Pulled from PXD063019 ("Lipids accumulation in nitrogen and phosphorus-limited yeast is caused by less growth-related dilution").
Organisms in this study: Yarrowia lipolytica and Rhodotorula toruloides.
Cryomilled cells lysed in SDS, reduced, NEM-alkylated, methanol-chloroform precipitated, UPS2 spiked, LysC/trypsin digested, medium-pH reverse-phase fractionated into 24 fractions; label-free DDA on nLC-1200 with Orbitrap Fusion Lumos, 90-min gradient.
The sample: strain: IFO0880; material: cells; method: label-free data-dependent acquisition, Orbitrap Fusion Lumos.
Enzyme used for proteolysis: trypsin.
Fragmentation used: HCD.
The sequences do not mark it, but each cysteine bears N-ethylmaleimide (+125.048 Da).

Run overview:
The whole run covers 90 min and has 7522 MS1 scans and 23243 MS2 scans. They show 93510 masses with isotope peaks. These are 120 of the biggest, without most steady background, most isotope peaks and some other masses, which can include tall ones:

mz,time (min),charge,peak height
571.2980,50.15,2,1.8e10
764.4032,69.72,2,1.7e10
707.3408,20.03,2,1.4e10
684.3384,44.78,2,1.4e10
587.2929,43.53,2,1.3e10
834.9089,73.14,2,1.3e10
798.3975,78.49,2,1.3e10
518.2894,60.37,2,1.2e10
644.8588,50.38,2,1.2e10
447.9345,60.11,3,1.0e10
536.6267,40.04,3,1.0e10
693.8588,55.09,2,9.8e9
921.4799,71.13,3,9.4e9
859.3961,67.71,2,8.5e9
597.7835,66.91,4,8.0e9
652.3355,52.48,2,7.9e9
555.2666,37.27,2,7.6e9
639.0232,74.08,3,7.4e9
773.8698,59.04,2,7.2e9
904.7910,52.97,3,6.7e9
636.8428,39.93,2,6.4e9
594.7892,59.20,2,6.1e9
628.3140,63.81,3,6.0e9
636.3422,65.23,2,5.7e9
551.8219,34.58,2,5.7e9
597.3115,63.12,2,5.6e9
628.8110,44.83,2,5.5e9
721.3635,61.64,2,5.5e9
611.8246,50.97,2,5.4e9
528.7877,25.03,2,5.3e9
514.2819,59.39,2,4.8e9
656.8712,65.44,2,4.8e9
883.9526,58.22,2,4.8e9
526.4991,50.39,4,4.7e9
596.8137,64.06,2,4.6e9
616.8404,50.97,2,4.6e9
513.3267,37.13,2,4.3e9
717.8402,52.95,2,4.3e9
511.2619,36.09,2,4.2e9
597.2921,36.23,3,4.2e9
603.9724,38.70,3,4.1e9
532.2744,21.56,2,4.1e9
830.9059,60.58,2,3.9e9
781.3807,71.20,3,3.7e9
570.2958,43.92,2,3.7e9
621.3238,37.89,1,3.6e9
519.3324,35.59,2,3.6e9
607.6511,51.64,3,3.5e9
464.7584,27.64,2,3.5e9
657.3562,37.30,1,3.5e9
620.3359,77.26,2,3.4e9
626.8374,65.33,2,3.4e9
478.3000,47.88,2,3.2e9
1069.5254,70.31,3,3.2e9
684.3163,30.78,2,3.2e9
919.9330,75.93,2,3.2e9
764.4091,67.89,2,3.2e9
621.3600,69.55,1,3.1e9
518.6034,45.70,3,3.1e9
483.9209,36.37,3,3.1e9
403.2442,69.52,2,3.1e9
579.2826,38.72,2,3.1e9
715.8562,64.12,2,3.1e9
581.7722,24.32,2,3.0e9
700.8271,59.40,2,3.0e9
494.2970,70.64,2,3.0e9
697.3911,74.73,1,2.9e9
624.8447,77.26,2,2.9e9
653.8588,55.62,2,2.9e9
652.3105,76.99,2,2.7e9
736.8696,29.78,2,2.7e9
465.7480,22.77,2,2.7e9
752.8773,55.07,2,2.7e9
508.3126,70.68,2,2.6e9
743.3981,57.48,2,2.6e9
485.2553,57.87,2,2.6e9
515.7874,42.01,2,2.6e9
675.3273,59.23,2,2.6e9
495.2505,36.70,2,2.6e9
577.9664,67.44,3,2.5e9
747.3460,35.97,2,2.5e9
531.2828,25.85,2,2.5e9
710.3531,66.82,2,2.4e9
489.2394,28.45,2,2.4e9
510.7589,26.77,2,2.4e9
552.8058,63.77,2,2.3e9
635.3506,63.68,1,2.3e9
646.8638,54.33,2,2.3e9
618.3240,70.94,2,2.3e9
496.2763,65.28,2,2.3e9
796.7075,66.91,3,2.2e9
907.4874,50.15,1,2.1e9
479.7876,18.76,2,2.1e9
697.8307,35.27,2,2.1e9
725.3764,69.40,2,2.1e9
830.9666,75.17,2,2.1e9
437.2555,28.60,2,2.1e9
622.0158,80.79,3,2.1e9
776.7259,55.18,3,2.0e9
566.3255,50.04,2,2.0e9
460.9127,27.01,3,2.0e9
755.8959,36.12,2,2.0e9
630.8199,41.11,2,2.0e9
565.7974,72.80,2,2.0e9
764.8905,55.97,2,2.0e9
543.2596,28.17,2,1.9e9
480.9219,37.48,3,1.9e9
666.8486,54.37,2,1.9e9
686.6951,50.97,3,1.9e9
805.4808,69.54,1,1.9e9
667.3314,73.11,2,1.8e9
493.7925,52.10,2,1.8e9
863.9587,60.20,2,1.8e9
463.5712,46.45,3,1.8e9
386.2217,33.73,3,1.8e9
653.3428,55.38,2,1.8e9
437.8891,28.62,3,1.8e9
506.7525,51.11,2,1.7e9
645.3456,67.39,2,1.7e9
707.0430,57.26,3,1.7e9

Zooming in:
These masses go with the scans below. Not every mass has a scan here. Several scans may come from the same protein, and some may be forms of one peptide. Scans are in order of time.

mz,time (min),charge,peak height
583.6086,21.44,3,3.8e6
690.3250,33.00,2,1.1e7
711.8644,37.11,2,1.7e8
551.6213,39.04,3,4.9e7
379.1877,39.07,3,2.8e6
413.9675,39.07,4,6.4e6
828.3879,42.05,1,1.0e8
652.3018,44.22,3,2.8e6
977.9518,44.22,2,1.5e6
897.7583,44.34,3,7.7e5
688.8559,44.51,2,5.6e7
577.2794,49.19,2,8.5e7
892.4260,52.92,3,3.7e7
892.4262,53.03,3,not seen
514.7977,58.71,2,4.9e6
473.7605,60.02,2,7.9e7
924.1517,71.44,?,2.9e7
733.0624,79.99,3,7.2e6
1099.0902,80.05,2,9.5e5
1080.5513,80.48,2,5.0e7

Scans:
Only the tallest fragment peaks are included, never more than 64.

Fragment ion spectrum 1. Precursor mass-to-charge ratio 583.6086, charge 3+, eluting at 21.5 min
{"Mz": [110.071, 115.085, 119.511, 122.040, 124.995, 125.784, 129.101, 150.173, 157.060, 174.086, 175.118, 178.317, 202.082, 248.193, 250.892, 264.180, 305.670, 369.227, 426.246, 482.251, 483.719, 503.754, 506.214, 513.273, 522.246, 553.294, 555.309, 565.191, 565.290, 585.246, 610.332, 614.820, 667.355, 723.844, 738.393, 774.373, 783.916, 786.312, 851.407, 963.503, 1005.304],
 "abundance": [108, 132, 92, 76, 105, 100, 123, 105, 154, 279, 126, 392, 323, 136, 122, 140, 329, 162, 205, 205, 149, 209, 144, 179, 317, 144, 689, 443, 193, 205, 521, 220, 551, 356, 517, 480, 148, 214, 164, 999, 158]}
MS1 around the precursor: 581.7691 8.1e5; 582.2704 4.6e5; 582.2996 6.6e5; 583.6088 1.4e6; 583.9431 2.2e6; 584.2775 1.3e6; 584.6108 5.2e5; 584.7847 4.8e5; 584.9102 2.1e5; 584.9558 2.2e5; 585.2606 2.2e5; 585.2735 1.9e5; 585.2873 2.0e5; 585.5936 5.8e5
Candidate sequences:
1. NSTSMHQPQAGPSGPPR, secure
Protein: BY PROTMAP: gi|472580810|gb|EMS18583.1| LisH dimerization motif containing protein [Rhodosporidium toruloides NP11] gi|647399845|emb|CDR44816.1| RHTO0S10e01178g1_1 [Rhodosporidium toruloides] (FGENESH: predicted gene_2.125, A0A0K3C9A1)
Peak annotations:
ion	m/z
y1	175.118
y3	369.227
y4	426.246
y5	513.273
y6	610.332
y6++	305.670
y7	667.355
y8	738.393
y10	963.503
y10++	482.251
y12++	614.820
y14++	723.844
y15++	774.373
b2	202.082
b7	786.312
b9++	506.214
a2	174.086
imm H	110.071

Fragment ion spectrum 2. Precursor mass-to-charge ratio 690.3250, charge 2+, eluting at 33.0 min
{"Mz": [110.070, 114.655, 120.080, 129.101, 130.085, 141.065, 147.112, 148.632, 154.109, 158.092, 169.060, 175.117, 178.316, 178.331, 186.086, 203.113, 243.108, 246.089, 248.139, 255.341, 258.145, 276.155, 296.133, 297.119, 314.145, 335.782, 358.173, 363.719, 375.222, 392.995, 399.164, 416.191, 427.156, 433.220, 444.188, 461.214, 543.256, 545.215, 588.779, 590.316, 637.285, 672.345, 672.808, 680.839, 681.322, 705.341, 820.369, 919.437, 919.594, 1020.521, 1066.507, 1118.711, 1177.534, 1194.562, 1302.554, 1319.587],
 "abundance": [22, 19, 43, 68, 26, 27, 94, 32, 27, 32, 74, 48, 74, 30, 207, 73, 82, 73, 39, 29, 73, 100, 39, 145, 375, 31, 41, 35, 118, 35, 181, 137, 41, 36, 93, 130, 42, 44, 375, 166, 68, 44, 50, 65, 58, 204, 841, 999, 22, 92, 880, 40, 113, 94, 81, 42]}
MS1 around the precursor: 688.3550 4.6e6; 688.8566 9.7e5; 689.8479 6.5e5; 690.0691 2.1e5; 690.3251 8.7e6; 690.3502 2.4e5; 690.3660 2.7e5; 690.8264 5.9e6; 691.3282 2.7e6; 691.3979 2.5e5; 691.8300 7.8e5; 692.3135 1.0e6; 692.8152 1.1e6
Candidate sequences:
1. ANQFVDDSQVEK, secure
Protein: Tubulin-folding cofactor B (FGENESH: predicted gene_16.106, A0A0K3CNL0)
Peak annotations:
ion	m/z
y1	147.112
y2	276.155
y3	375.222
y5	590.316
y6	705.341
y7	820.369
y8	919.437
y9	1066.507
y10	1194.562
b2	186.086
b3	314.145
b4	461.214
y1-H2O	129.101
y1-NH3	130.085
y2-H2O	258.145
y10-NH3	1177.534
y10-H2O++	588.779
b2-NH3	169.060
b3-H2O	296.133
b3-NH3	297.119
b4-NH3	444.188
b5-NH3	543.256
a2	158.092
a4	433.220
precursor-H2O++	681.322
internal NQ	243.108
imm F	120.080

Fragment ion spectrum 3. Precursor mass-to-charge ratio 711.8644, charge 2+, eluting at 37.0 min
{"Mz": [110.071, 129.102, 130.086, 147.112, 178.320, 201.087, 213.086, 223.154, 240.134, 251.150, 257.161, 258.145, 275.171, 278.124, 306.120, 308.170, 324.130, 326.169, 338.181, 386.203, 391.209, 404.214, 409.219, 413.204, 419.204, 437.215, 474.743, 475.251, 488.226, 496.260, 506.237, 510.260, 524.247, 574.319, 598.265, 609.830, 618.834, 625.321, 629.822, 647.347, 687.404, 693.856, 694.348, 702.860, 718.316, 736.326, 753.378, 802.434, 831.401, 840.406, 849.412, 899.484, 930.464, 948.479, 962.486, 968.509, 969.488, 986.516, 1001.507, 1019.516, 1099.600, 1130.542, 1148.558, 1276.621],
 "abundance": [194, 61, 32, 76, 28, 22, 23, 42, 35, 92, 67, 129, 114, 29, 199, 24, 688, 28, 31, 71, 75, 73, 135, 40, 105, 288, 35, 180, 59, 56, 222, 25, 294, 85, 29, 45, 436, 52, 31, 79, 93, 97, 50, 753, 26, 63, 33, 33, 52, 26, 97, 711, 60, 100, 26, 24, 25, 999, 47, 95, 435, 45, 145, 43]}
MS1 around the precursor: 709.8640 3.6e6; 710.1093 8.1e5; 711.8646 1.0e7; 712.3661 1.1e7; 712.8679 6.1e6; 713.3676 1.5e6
Candidate sequences: no confident match

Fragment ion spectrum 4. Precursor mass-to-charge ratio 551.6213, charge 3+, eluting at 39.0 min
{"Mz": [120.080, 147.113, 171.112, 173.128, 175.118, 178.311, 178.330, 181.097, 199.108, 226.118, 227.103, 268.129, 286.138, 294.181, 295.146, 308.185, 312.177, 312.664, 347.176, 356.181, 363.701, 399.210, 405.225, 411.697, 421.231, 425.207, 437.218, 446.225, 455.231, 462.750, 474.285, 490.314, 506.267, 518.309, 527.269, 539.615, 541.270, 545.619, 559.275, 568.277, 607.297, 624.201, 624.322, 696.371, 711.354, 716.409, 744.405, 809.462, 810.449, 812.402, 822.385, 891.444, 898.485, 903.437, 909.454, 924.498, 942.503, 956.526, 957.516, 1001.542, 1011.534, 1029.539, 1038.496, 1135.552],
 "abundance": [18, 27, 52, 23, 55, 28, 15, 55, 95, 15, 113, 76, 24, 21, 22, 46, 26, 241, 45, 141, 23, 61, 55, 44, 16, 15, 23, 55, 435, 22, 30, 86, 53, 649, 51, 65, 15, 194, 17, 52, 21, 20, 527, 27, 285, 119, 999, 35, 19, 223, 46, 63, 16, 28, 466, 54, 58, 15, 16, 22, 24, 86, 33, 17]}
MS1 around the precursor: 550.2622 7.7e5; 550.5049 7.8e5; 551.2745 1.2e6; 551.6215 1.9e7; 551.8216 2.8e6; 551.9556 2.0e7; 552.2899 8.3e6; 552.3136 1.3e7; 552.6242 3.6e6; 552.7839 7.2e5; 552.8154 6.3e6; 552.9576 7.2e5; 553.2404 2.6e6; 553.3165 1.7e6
Candidate sequences:
1. RFTIPEPTSPQSHR, secure
Protein: Uncharacterized protein (FGENESH: predicted gene_5.224, A0A0K3CD47)
Peak annotations:
ion	m/z
y1	175.118
y2	312.177
y3	399.210
y4	527.269
y5	624.322
y5++	312.664
y6	711.354
y6++	356.181
y7	812.402
y8	909.454
y8++	455.231
y9	1038.496
y10	1135.552
y10++	568.277
b3	405.225
b4	518.309
b5++	308.185
b6	744.405
b7++	421.231
b8	942.503
b9	1029.539
y5-NH3	607.297
y6-H2O++	347.176
y8-H2O	891.444
y8-H2O++	446.225
y10-H2O++	559.275
b6-H2O++	363.701
b8-H2O	924.498
b8-H2O++	462.750
b9-H2O	1011.534
b9-H2O++	506.267
a4	490.314
a6	716.409
a9	1001.542
precursor-H2O+++	545.619
internal PT-CO	171.112
internal PT-H2O	181.097
internal PT	199.108
internal PQ	226.118
internal PE	227.103
internal PTS-H2O	268.129
internal PTS	286.138
internal PEPT	425.207
imm F	120.080

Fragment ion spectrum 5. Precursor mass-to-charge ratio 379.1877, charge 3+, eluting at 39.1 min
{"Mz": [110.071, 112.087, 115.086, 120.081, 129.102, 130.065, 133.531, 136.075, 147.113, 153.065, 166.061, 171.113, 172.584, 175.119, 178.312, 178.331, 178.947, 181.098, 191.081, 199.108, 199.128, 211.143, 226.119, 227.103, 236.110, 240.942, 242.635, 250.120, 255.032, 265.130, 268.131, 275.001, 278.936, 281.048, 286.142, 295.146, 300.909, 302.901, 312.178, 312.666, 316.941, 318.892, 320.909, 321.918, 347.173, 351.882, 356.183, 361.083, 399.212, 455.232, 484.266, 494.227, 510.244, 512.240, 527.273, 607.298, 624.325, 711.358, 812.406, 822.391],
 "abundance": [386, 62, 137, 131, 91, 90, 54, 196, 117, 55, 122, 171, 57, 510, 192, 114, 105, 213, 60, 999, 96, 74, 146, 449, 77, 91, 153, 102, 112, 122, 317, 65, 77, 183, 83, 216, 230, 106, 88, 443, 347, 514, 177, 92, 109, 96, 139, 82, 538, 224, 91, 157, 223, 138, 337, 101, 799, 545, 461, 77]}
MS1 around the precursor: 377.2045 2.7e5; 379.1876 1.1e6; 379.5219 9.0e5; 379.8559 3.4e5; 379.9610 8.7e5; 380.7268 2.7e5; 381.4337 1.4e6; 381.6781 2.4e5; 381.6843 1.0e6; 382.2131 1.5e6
Relative to scan 4, this peptide measures about 517.30 Da lighter. Recurring here: that scan's y3, y4, y5, y5++, y6, y6++, y7 and y8++. Shifted by that mass: scan 4's b6 to 227.103 (b2 here), b9 to 512.240 (b5 here).
Candidate sequences:
1. PEPTSPQSHR, secure
Protein: Uncharacterized protein (FGENESH: predicted gene_5.224, A0A0K3CD47)
Peak annotations:
ion	m/z
y1	175.119
y2	312.178
y3	399.212
y4	527.273
y5	624.325
y5++	312.666
y6	711.358
y6++	356.183
y7	812.406
y8++	455.232
b2	227.103
b5	512.240
y4-NH3	510.244
y5-NH3	607.298
y6-H2O++	347.173
b5-H2O	494.227
a2	199.108
internal PQ	226.119
internal PTS-H2O	268.131
internal PTS	286.142
imm H	110.071
imm R-NH3	112.087

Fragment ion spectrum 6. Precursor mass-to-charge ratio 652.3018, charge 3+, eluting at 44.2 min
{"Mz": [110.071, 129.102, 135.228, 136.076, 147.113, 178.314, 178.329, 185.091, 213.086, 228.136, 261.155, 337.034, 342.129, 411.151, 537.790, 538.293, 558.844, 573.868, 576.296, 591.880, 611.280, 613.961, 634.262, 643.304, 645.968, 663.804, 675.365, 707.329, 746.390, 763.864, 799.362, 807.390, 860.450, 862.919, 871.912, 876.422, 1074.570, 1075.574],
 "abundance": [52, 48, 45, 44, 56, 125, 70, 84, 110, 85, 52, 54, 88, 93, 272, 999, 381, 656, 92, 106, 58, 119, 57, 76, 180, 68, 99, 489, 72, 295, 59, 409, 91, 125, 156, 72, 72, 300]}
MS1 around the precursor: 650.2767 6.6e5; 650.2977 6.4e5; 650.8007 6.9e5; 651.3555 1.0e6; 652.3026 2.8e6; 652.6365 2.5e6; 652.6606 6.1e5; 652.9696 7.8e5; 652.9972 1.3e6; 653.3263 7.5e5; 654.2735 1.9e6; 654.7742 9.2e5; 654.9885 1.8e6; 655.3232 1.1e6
Candidate sequences:
1. DPESLSAEEHNAVAAQMR, secure
Protein: BY PROTMAP: gi|472580810|gb|EMS18583.1| LisH dimerization motif containing protein [Rhodosporidium toruloides NP11] gi|647399845|emb|CDR44816.1| RHTO0S10e01178g1_1 [Rhodosporidium toruloides] (FGENESH: predicted gene_2.125, A0A0K3C9A1)
Peak annotations:
ion	m/z
y5	576.296
y6	675.365
y7	746.390
y8	860.450
y12++	663.804
y13++	707.329
y14++	763.864
y15++	807.390
y16++	871.912
y17+++	613.961
b2	213.086
b3	342.129
y16-H2O++	862.919
b4-H2O	411.151
a2	185.091
imm H	110.071

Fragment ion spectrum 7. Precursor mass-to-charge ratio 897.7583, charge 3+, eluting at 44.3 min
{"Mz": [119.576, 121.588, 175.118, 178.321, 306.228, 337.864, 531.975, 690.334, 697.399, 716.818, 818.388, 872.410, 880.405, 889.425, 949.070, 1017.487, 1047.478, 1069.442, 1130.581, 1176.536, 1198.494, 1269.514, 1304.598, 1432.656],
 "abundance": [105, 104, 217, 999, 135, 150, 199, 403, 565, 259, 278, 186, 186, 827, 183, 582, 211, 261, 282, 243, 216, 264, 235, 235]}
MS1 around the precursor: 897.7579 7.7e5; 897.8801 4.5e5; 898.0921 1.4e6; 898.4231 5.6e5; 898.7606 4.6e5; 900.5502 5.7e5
Candidate sequences:
1. ATYSQM[+15.9949]HVLEQQELQAQMQQQR, probable
Protein: BY PROTMAP: gi|472580810|gb|EMS18583.1| LisH dimerization motif containing protein [Rhodosporidium toruloides NP11] gi|647399845|emb|CDR44816.1| RHTO0S10e01178g1_1 [Rhodosporidium toruloides] (FGENESH: predicted gene_2.125, A0A0K3C9A1)
Peak annotations:
ion	m/z
y1	175.118
y5	690.334
y6	818.388
y7	889.425
y8	1017.487
y9	1130.581
b9	1047.478
b10	1176.536
b11	1304.598
b12	1432.656
b12++	716.818
y7-NH3	872.410

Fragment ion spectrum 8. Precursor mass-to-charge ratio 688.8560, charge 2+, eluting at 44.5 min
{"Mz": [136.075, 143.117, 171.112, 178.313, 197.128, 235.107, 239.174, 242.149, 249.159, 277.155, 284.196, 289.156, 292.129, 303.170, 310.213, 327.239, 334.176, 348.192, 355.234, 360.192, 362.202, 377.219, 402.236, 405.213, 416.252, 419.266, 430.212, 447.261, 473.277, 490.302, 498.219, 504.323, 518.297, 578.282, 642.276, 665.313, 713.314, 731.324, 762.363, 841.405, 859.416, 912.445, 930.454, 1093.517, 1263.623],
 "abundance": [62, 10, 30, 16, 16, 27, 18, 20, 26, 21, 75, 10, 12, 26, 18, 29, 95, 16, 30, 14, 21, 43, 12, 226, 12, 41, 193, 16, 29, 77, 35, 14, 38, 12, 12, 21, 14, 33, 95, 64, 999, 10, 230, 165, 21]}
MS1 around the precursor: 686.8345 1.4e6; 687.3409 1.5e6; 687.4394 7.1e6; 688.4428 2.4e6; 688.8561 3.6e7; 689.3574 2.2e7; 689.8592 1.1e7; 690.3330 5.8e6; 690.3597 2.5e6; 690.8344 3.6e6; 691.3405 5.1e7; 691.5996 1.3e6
Candidate sequences:
1. IGIYAPPSTDGSAK, secure
Protein: Uncharacterized protein (FGENESH: predicted gene_5.224, A0A0K3CD47)
Peak annotations:
ion	m/z
y4	362.202
y6	578.282
y7	665.313
y8	762.363
y9	859.416
y9++	430.212
y10	930.454
y11	1093.517
y13	1263.623
b2	171.112
b3	284.196
b4	447.261
b5	518.297
y9-H2O	841.405
y10-H2O	912.445
a2	143.117
a4	419.266
a5	490.302
internal YA	235.107
internal IY-CO	249.159
internal IY	277.155
internal GIY	334.176
internal IYA	348.192
internal GIYA	405.213
internal PPSTD	498.219
imm Y	136.075

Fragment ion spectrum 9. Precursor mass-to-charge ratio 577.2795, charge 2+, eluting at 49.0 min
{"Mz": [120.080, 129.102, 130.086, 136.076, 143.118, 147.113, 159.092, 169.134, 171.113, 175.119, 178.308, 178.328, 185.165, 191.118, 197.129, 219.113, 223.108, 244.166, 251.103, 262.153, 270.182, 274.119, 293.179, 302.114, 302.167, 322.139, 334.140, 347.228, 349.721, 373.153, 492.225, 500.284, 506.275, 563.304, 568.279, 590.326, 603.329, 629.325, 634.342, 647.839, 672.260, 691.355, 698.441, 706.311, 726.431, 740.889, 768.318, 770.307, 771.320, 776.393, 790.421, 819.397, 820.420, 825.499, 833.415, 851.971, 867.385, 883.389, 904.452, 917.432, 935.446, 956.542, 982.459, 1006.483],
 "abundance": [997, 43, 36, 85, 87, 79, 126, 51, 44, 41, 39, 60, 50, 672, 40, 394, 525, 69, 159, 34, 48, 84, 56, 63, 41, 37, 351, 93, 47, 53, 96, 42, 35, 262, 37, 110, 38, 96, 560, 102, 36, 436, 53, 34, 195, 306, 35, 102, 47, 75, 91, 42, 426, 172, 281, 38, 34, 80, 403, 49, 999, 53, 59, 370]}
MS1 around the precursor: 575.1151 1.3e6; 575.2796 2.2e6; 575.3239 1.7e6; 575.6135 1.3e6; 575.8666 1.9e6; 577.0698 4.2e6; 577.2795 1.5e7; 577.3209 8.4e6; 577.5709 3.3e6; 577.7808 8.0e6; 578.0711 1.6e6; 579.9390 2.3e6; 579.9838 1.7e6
Candidate sequences:
1. FADWASETVK, secure
Protein: Uncharacterized protein (FGENESH: predicted gene_5.224, A0A0K3CD47)
Peak annotations:
ion	m/z
y1	147.113
y3	347.228
y5	563.304
y6	634.342
y7	820.420
y8	935.446
y9	1006.483
b2	219.113
b3	334.140
y1-H2O	129.102
y1-NH3	130.086
y8-H2O	917.432
a2	191.118
precursor-H2O++	568.279
internal DW-CO	274.119
internal DW	302.114
internal ADW	373.153
imm F	120.080
imm W	159.092
Probable co-eluting peptide: GIVIM[+15.9949]MTDEK, 2+, precursor 576.79. Ions: b2 171.113, b3 270.182, y6 770.307, y7 883.389, y8 982.459

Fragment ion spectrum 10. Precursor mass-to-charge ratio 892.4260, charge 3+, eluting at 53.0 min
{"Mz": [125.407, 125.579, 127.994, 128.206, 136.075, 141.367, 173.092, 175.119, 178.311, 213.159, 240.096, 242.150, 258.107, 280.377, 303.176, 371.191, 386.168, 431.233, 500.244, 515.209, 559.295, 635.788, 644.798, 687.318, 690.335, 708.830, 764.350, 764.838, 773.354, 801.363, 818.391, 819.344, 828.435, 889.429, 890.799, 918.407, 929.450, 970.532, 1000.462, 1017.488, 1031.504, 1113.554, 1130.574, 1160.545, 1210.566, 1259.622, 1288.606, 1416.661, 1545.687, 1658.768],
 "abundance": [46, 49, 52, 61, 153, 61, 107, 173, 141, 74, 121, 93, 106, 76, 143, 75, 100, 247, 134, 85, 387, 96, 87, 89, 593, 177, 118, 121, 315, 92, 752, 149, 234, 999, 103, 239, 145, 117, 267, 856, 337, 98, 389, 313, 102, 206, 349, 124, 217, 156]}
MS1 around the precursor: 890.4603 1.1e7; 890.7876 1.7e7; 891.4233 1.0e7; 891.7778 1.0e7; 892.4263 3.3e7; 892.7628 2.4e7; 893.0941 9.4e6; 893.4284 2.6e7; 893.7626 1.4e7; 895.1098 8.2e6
Relative to scan 7, the neutral mass is about 16.00 Da lighter. Shared peaks include that scan's y1, y5, y6, y7, y8 and y9. Moved by the same mass, divided by the ion's charge: scan 7's b9 to 1031.504, b10 to 1160.545, b11 to 1288.606, b12 to 1416.661, b12++ to 708.830.
Candidate sequences:
1. ATYSQMHVLEQQELQAQMQQQR, secure
Protein: BY PROTMAP: gi|472580810|gb|EMS18583.1| LisH dimerization motif containing protein [Rhodosporidium toruloides NP11] gi|647399845|emb|CDR44816.1| RHTO0S10e01178g1_1 [Rhodosporidium toruloides] (FGENESH: predicted gene_2.125, A0A0K3C9A1)
Peak annotations:
ion	m/z
y1	175.119
y2	303.176
y3	431.233
y4	559.295
y5	690.335
y6	818.391
y7	889.429
y8	1017.488
y9	1130.574
y10	1259.622
b2	173.092
b7	819.344
b8	918.407
b9	1031.504
b10	1160.545
b11	1288.606
b11++	644.798
b12	1416.661
b12++	708.830
b13	1545.687
b13++	773.354
b14	1658.768
b16++	929.450
y6-NH3	801.363
y8-NH3	1000.462
y9-NH3	1113.554
b11-H2O++	635.788
b13-H2O++	764.350
b13-NH3++	764.838
internal VL	213.159
internal EQ-H2O	240.096
internal LQ	242.150
internal EQ	258.107
internal LEQ	371.191
internal EQQ	386.168
internal EQQE	515.209
imm Y	136.075

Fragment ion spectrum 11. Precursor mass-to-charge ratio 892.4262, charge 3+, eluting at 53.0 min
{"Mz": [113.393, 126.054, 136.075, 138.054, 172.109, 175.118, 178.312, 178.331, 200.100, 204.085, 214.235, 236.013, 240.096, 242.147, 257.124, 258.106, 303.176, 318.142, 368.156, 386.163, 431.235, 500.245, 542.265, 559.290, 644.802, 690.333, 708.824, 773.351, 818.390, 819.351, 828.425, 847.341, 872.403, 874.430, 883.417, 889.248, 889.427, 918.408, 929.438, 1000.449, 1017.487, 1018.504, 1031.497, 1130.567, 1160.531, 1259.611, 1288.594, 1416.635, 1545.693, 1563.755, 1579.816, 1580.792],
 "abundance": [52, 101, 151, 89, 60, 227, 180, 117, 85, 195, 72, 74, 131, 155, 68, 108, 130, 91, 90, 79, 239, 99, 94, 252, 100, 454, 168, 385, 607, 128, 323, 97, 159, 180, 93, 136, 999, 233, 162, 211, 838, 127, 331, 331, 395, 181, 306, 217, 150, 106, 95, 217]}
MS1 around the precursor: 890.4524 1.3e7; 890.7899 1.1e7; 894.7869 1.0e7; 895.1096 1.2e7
The same precursor as scan 10 and at about the same time. The peaks in common include that scan's y3, y4, y5, y6, y7, y8, y9 and y10.
Candidate sequences:
1. ATYSQMHVLEQQELQAQMQQQR, secure
Protein: BY PROTMAP: gi|472580810|gb|EMS18583.1| LisH dimerization motif containing protein [Rhodosporidium toruloides NP11] gi|647399845|emb|CDR44816.1| RHTO0S10e01178g1_1 [Rhodosporidium toruloides] (FGENESH: predicted gene_2.125, A0A0K3C9A1)
Peak annotations:
ion	m/z
y1	175.118
y2	303.176
y3	431.235
y4	559.290
y5	690.333
y6	818.390
y7	889.427
y8	1017.487
y9	1130.567
y10	1259.611
b7	819.351
b8	918.408
b9	1031.497
b10	1160.531
b11	1288.594
b11++	644.802
b12	1416.635
b12++	708.824
b13	1545.693
b13++	773.351
b16++	929.438
y4-NH3	542.265
y7-NH3	872.403
y8-NH3	1000.449
b3-H2O	318.142
internal QA-CO	172.109
internal QA	200.100
internal EQ-H2O	240.096
internal LQ	242.147
internal QQ	257.124
internal EQ	258.106
internal EQQ-H2O	368.156
internal EQQ	386.163
imm Y	136.075

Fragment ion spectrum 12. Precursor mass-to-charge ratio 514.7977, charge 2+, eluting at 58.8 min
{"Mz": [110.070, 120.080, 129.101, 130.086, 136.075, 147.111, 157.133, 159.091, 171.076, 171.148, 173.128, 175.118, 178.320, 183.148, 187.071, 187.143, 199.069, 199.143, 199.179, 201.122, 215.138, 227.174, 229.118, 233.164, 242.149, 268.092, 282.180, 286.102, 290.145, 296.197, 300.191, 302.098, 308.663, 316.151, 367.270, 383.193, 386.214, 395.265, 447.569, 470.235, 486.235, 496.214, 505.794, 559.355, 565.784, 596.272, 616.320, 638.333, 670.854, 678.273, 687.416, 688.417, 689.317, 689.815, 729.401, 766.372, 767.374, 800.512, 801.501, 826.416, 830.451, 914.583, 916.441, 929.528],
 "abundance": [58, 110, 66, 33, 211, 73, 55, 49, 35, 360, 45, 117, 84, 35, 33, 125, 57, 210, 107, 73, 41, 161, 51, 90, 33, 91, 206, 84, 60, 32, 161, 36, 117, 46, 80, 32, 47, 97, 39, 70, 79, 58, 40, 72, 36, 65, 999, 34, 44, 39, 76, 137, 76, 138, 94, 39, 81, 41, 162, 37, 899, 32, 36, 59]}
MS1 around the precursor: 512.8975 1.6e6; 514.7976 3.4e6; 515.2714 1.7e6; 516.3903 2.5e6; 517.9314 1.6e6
Candidate sequences:
1. VVTIPSWAR, favoured
Protein: RHTO0S28e01046g1_1 (RHTO0S_28e01046g, A0A061BHY1), if the peptide is right
Peak annotations:
ion	m/z
y1	175.118
y5	616.320
y5++	308.663
y6	729.401
y7	830.451
y8	929.528
b2	199.143
b3	300.191
b3-H2O	282.180
b4-H2O	395.265
a2	171.148
precursor-H2O++	505.794
internal VT-CO	173.128
internal TI-CO	187.143
internal VT	201.122
internal TI	215.138
imm W	159.091

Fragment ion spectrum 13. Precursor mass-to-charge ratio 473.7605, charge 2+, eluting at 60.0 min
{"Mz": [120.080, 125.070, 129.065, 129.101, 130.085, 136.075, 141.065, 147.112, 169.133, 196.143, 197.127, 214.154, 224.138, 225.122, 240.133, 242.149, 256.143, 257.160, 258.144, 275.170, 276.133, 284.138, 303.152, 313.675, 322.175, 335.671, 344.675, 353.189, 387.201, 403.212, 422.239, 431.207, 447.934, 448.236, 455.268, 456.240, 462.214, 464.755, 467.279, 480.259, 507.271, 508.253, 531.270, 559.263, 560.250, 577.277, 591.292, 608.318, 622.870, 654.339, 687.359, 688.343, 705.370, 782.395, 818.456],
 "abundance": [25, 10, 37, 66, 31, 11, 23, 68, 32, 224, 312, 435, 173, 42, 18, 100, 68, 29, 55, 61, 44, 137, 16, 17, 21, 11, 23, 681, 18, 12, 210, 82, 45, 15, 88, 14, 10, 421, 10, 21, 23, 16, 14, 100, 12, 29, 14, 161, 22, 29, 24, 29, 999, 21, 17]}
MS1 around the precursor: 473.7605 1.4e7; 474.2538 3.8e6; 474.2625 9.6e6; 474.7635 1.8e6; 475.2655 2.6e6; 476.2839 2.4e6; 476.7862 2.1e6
Candidate sequences:
1. QLPWFQK, secure
Protein: non-specific serine/threonine protein kinase (FGENESH: predicted gene_9.447, A0A0K3CLB2)
Peak annotations:
ion	m/z
y1	147.112
y2	275.170
y3	422.239
y4	608.318
y5	705.370
y5++	353.189
y6	818.456
b2	242.149
y1-H2O	129.101
y1-NH3	130.085
y2-H2O	257.160
y2-NH3	258.144
y4-NH3	591.292
y5-NH3	688.343
y5-NH3++	344.675
b2-H2O	224.138
b2-NH3	225.122
b3-NH3	322.175
b4-H2O	507.271
b4-NH3	508.253
b5-H2O	654.339
b6-H2O	782.395
a2	214.154
precursor-H2O++	464.755
internal PW-CO	256.143
internal FQ	276.133
internal PW	284.138
internal PWF	431.207
internal WFQ	462.214
internal PWFQ	559.263
imm F	120.080

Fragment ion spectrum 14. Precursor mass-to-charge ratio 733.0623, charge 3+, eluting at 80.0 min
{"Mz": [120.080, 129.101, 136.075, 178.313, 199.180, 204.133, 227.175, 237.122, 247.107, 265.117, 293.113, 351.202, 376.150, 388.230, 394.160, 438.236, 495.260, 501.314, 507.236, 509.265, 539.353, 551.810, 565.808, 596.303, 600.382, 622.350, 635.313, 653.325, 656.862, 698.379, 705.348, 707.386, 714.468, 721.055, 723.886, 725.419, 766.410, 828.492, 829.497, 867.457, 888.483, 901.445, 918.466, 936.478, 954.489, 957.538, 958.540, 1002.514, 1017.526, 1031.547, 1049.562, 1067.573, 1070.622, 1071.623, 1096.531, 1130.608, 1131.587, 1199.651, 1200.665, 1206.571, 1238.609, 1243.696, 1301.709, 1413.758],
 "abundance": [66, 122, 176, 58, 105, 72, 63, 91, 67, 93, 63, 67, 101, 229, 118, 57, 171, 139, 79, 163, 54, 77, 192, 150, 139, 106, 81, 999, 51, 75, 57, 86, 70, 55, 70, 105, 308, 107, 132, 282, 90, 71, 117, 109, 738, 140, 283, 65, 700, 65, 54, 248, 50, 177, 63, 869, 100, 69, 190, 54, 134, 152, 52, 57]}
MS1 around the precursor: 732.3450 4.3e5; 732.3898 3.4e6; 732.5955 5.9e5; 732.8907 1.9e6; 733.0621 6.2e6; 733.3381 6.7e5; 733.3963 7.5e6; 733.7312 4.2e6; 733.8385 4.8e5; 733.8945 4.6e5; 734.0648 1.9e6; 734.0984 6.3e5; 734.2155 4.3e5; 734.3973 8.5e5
Candidate sequences:
1. KPTVIGEYEIISTLGTGSFGK, secure
Protein: non-specific serine/threonine protein kinase (FGENESH: predicted gene_9.447, A0A0K3CLB2)
Peak annotations:
ion	m/z
y2	204.133
y3	351.202
y4	438.236
y5	495.260
y6	596.303
y7	653.325
y8	766.410
y9	867.457
y10	954.489
y11	1067.573
b5	539.353
b7	725.419
b8	888.483
b9	1017.526
b9++	509.265
b10	1130.608
b10++	565.808
b11	1243.696
b11++	622.350
y1-H2O	129.101
y7-H2O	635.313
y10-H2O	936.478
y11-H2O	1049.562
b12-H2O++	656.862
b13-H2O	1413.758
b13-H2O++	707.386
internal II-CO	199.180
internal II	227.175
internal EY-CO	265.117
internal EY	293.113
imm F	120.080
imm Y	136.075

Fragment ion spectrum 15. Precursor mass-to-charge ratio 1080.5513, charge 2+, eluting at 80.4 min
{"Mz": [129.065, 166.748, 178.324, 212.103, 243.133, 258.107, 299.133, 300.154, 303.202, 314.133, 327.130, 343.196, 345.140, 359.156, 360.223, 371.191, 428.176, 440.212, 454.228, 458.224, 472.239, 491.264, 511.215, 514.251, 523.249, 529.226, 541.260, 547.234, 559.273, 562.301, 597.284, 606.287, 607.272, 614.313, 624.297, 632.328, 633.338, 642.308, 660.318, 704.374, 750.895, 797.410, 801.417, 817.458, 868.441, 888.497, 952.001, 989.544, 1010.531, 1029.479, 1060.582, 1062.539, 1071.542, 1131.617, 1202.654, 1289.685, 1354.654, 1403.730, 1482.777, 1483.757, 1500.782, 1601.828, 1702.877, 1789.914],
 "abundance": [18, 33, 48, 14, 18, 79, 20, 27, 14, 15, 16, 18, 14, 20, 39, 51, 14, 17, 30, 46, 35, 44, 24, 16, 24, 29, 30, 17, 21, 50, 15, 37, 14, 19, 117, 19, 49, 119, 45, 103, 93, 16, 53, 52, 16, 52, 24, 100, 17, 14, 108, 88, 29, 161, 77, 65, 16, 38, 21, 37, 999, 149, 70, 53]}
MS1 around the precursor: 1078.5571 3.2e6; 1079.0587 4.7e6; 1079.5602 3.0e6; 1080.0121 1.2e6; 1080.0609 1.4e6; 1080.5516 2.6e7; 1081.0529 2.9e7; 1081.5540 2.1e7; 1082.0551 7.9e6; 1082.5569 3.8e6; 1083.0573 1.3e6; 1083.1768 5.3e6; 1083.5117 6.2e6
Candidate sequences:
1. AGELSTTPNSAAATAIAAAMGGVK, secure
Protein: non-specific serine/threonine protein kinase (FGENESH: predicted gene_9.447, A0A0K3CLB2)
Peak annotations:
ion	m/z
y3	303.202
y4	360.223
y5	491.264
y6	562.301
y7	633.338
y8	704.374
y9	817.458
y10	888.497
y11	989.544
y12	1060.582
y13	1131.617
y14	1202.654
y15	1289.685
y16	1403.730
y17	1500.782
y17++	750.895
y18	1601.828
y18++	801.417
y19	1702.877
y20	1789.914
y21++	952.001
b2	129.065
b3	258.107
b4	371.191
b5	458.224
b6	559.273
b7	660.318
b11	1029.479
y4-NH3	343.196
y17-H2O	1482.777
y17-NH3	1483.757
b5-H2O	440.212
b6-H2O	541.260
b7-H2O	642.308
a7	632.328
precursor-H2O++	1071.542
internal PN	212.103
internal EL	243.133
internal PNS	299.133
internal GEL	300.154

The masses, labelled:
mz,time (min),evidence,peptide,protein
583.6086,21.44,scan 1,NSTSMHQPQAGPSGPPR,BY PROTMAP: gi|472580810|gb|EMS18583.1| LisH dimerization motif containing protein [Rhodosporidium toruloides NP11] gi|647399845|emb|CDR44816.1| RHTO0S10e01178g1_1 [Rhodosporidium toruloides] (A0A0K3C9A1)
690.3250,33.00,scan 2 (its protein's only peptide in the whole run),ANQFVDDSQVEK,Tubulin-folding cofactor B (A0A0K3CNL0) (rests on one peptide)
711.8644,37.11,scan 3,unknown,-
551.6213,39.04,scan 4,RFTIPEPTSPQSHR,Uncharacterized protein (A0A0K3CD47)
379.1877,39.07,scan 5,PEPTSPQSHR,Uncharacterized protein (A0A0K3CD47)
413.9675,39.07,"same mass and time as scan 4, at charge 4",RFTIPEPTSPQSHR,Uncharacterized protein (A0A0K3CD47)
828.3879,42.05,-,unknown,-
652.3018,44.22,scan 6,DPESLSAEEHNAVAAQMR,BY PROTMAP: gi|472580810|gb|EMS18583.1| LisH dimerization motif containing protein [Rhodosporidium toruloides NP11] gi|647399845|emb|CDR44816.1| RHTO0S10e01178g1_1 [Rhodosporidium toruloides] (A0A0K3C9A1)
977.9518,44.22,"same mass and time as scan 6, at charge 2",DPESLSAEEHNAVAAQMR,BY PROTMAP: gi|472580810|gb|EMS18583.1| LisH dimerization motif containing protein [Rhodosporidium toruloides NP11] gi|647399845|emb|CDR44816.1| RHTO0S10e01178g1_1 [Rhodosporidium toruloides] (A0A0K3C9A1)
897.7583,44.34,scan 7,ATYSQM[+15.9949]HVLEQQELQAQMQQQR,BY PROTMAP: gi|472580810|gb|EMS18583.1| LisH dimerization motif containing protein [Rhodosporidium toruloides NP11] gi|647399845|emb|CDR44816.1| RHTO0S10e01178g1_1 [Rhodosporidium toruloides] (A0A0K3C9A1)
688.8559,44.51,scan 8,IGIYAPPSTDGSAK,Uncharacterized protein (A0A0K3CD47)
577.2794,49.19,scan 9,FADWASETVK,Uncharacterized protein (A0A0K3CD47)
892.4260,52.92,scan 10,ATYSQMHVLEQQELQAQMQQQR,BY PROTMAP: gi|472580810|gb|EMS18583.1| LisH dimerization motif containing protein [Rhodosporidium toruloides NP11] gi|647399845|emb|CDR44816.1| RHTO0S10e01178g1_1 [Rhodosporidium toruloides] (A0A0K3C9A1)
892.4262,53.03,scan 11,ATYSQMHVLEQQELQAQMQQQR,BY PROTMAP: gi|472580810|gb|EMS18583.1| LisH dimerization motif containing protein [Rhodosporidium toruloides NP11] gi|647399845|emb|CDR44816.1| RHTO0S10e01178g1_1 [Rhodosporidium toruloides] (A0A0K3C9A1)
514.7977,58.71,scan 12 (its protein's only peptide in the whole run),VVTIPSWAR (uncertain),"RHTO0S28e01046g1_1 (A0A061BHY1), if the peptide is right (rests on one peptide)"
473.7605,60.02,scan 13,QLPWFQK,non-specific serine/threonine protein kinase (A0A0K3CLB2)
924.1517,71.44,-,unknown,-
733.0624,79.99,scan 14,KPTVIGEYEIISTLGTGSFGK,non-specific serine/threonine protein kinase (A0A0K3CLB2)
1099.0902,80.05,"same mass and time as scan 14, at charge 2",KPTVIGEYEIISTLGTGSFGK,non-specific serine/threonine protein kinase (A0A0K3CLB2)
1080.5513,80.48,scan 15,AGELSTTPNSAAATAIAAAMGGVK,non-specific serine/threonine protein kinase (A0A0K3CLB2)

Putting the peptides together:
- Scans 1, 6, 7, 10 and 11: 3 peptides of BY PROTMAP: gi|472580810|gb|EMS18583.1| LisH dimerization motif containing protein [Rhodosporidium toruloides NP11] gi|647399845|emb|CDR44816.1| RHTO0S10e01178g1_1 [Rhodosporidium toruloides] (FGENESH: predicted gene_2.125, A0A0K3C9A1). These scans cover residues 130-168 and 298-315 of its 720 residues.
- Scans 4, 5, 8 and 9: 4 peptides of Uncharacterized protein (FGENESH: predicted gene_5.224, A0A0K3CD47). These scans cover residues 166-179, 488-501 and 562-571 of its 858 residues.
- Scans 13, 14 and 15: 3 peptides of non-specific serine/threonine protein kinase (FGENESH: predicted gene_9.447, A0A0K3CLB2). These scans cover residues 25-45, 279-285 and 791-814 of its 862 residues.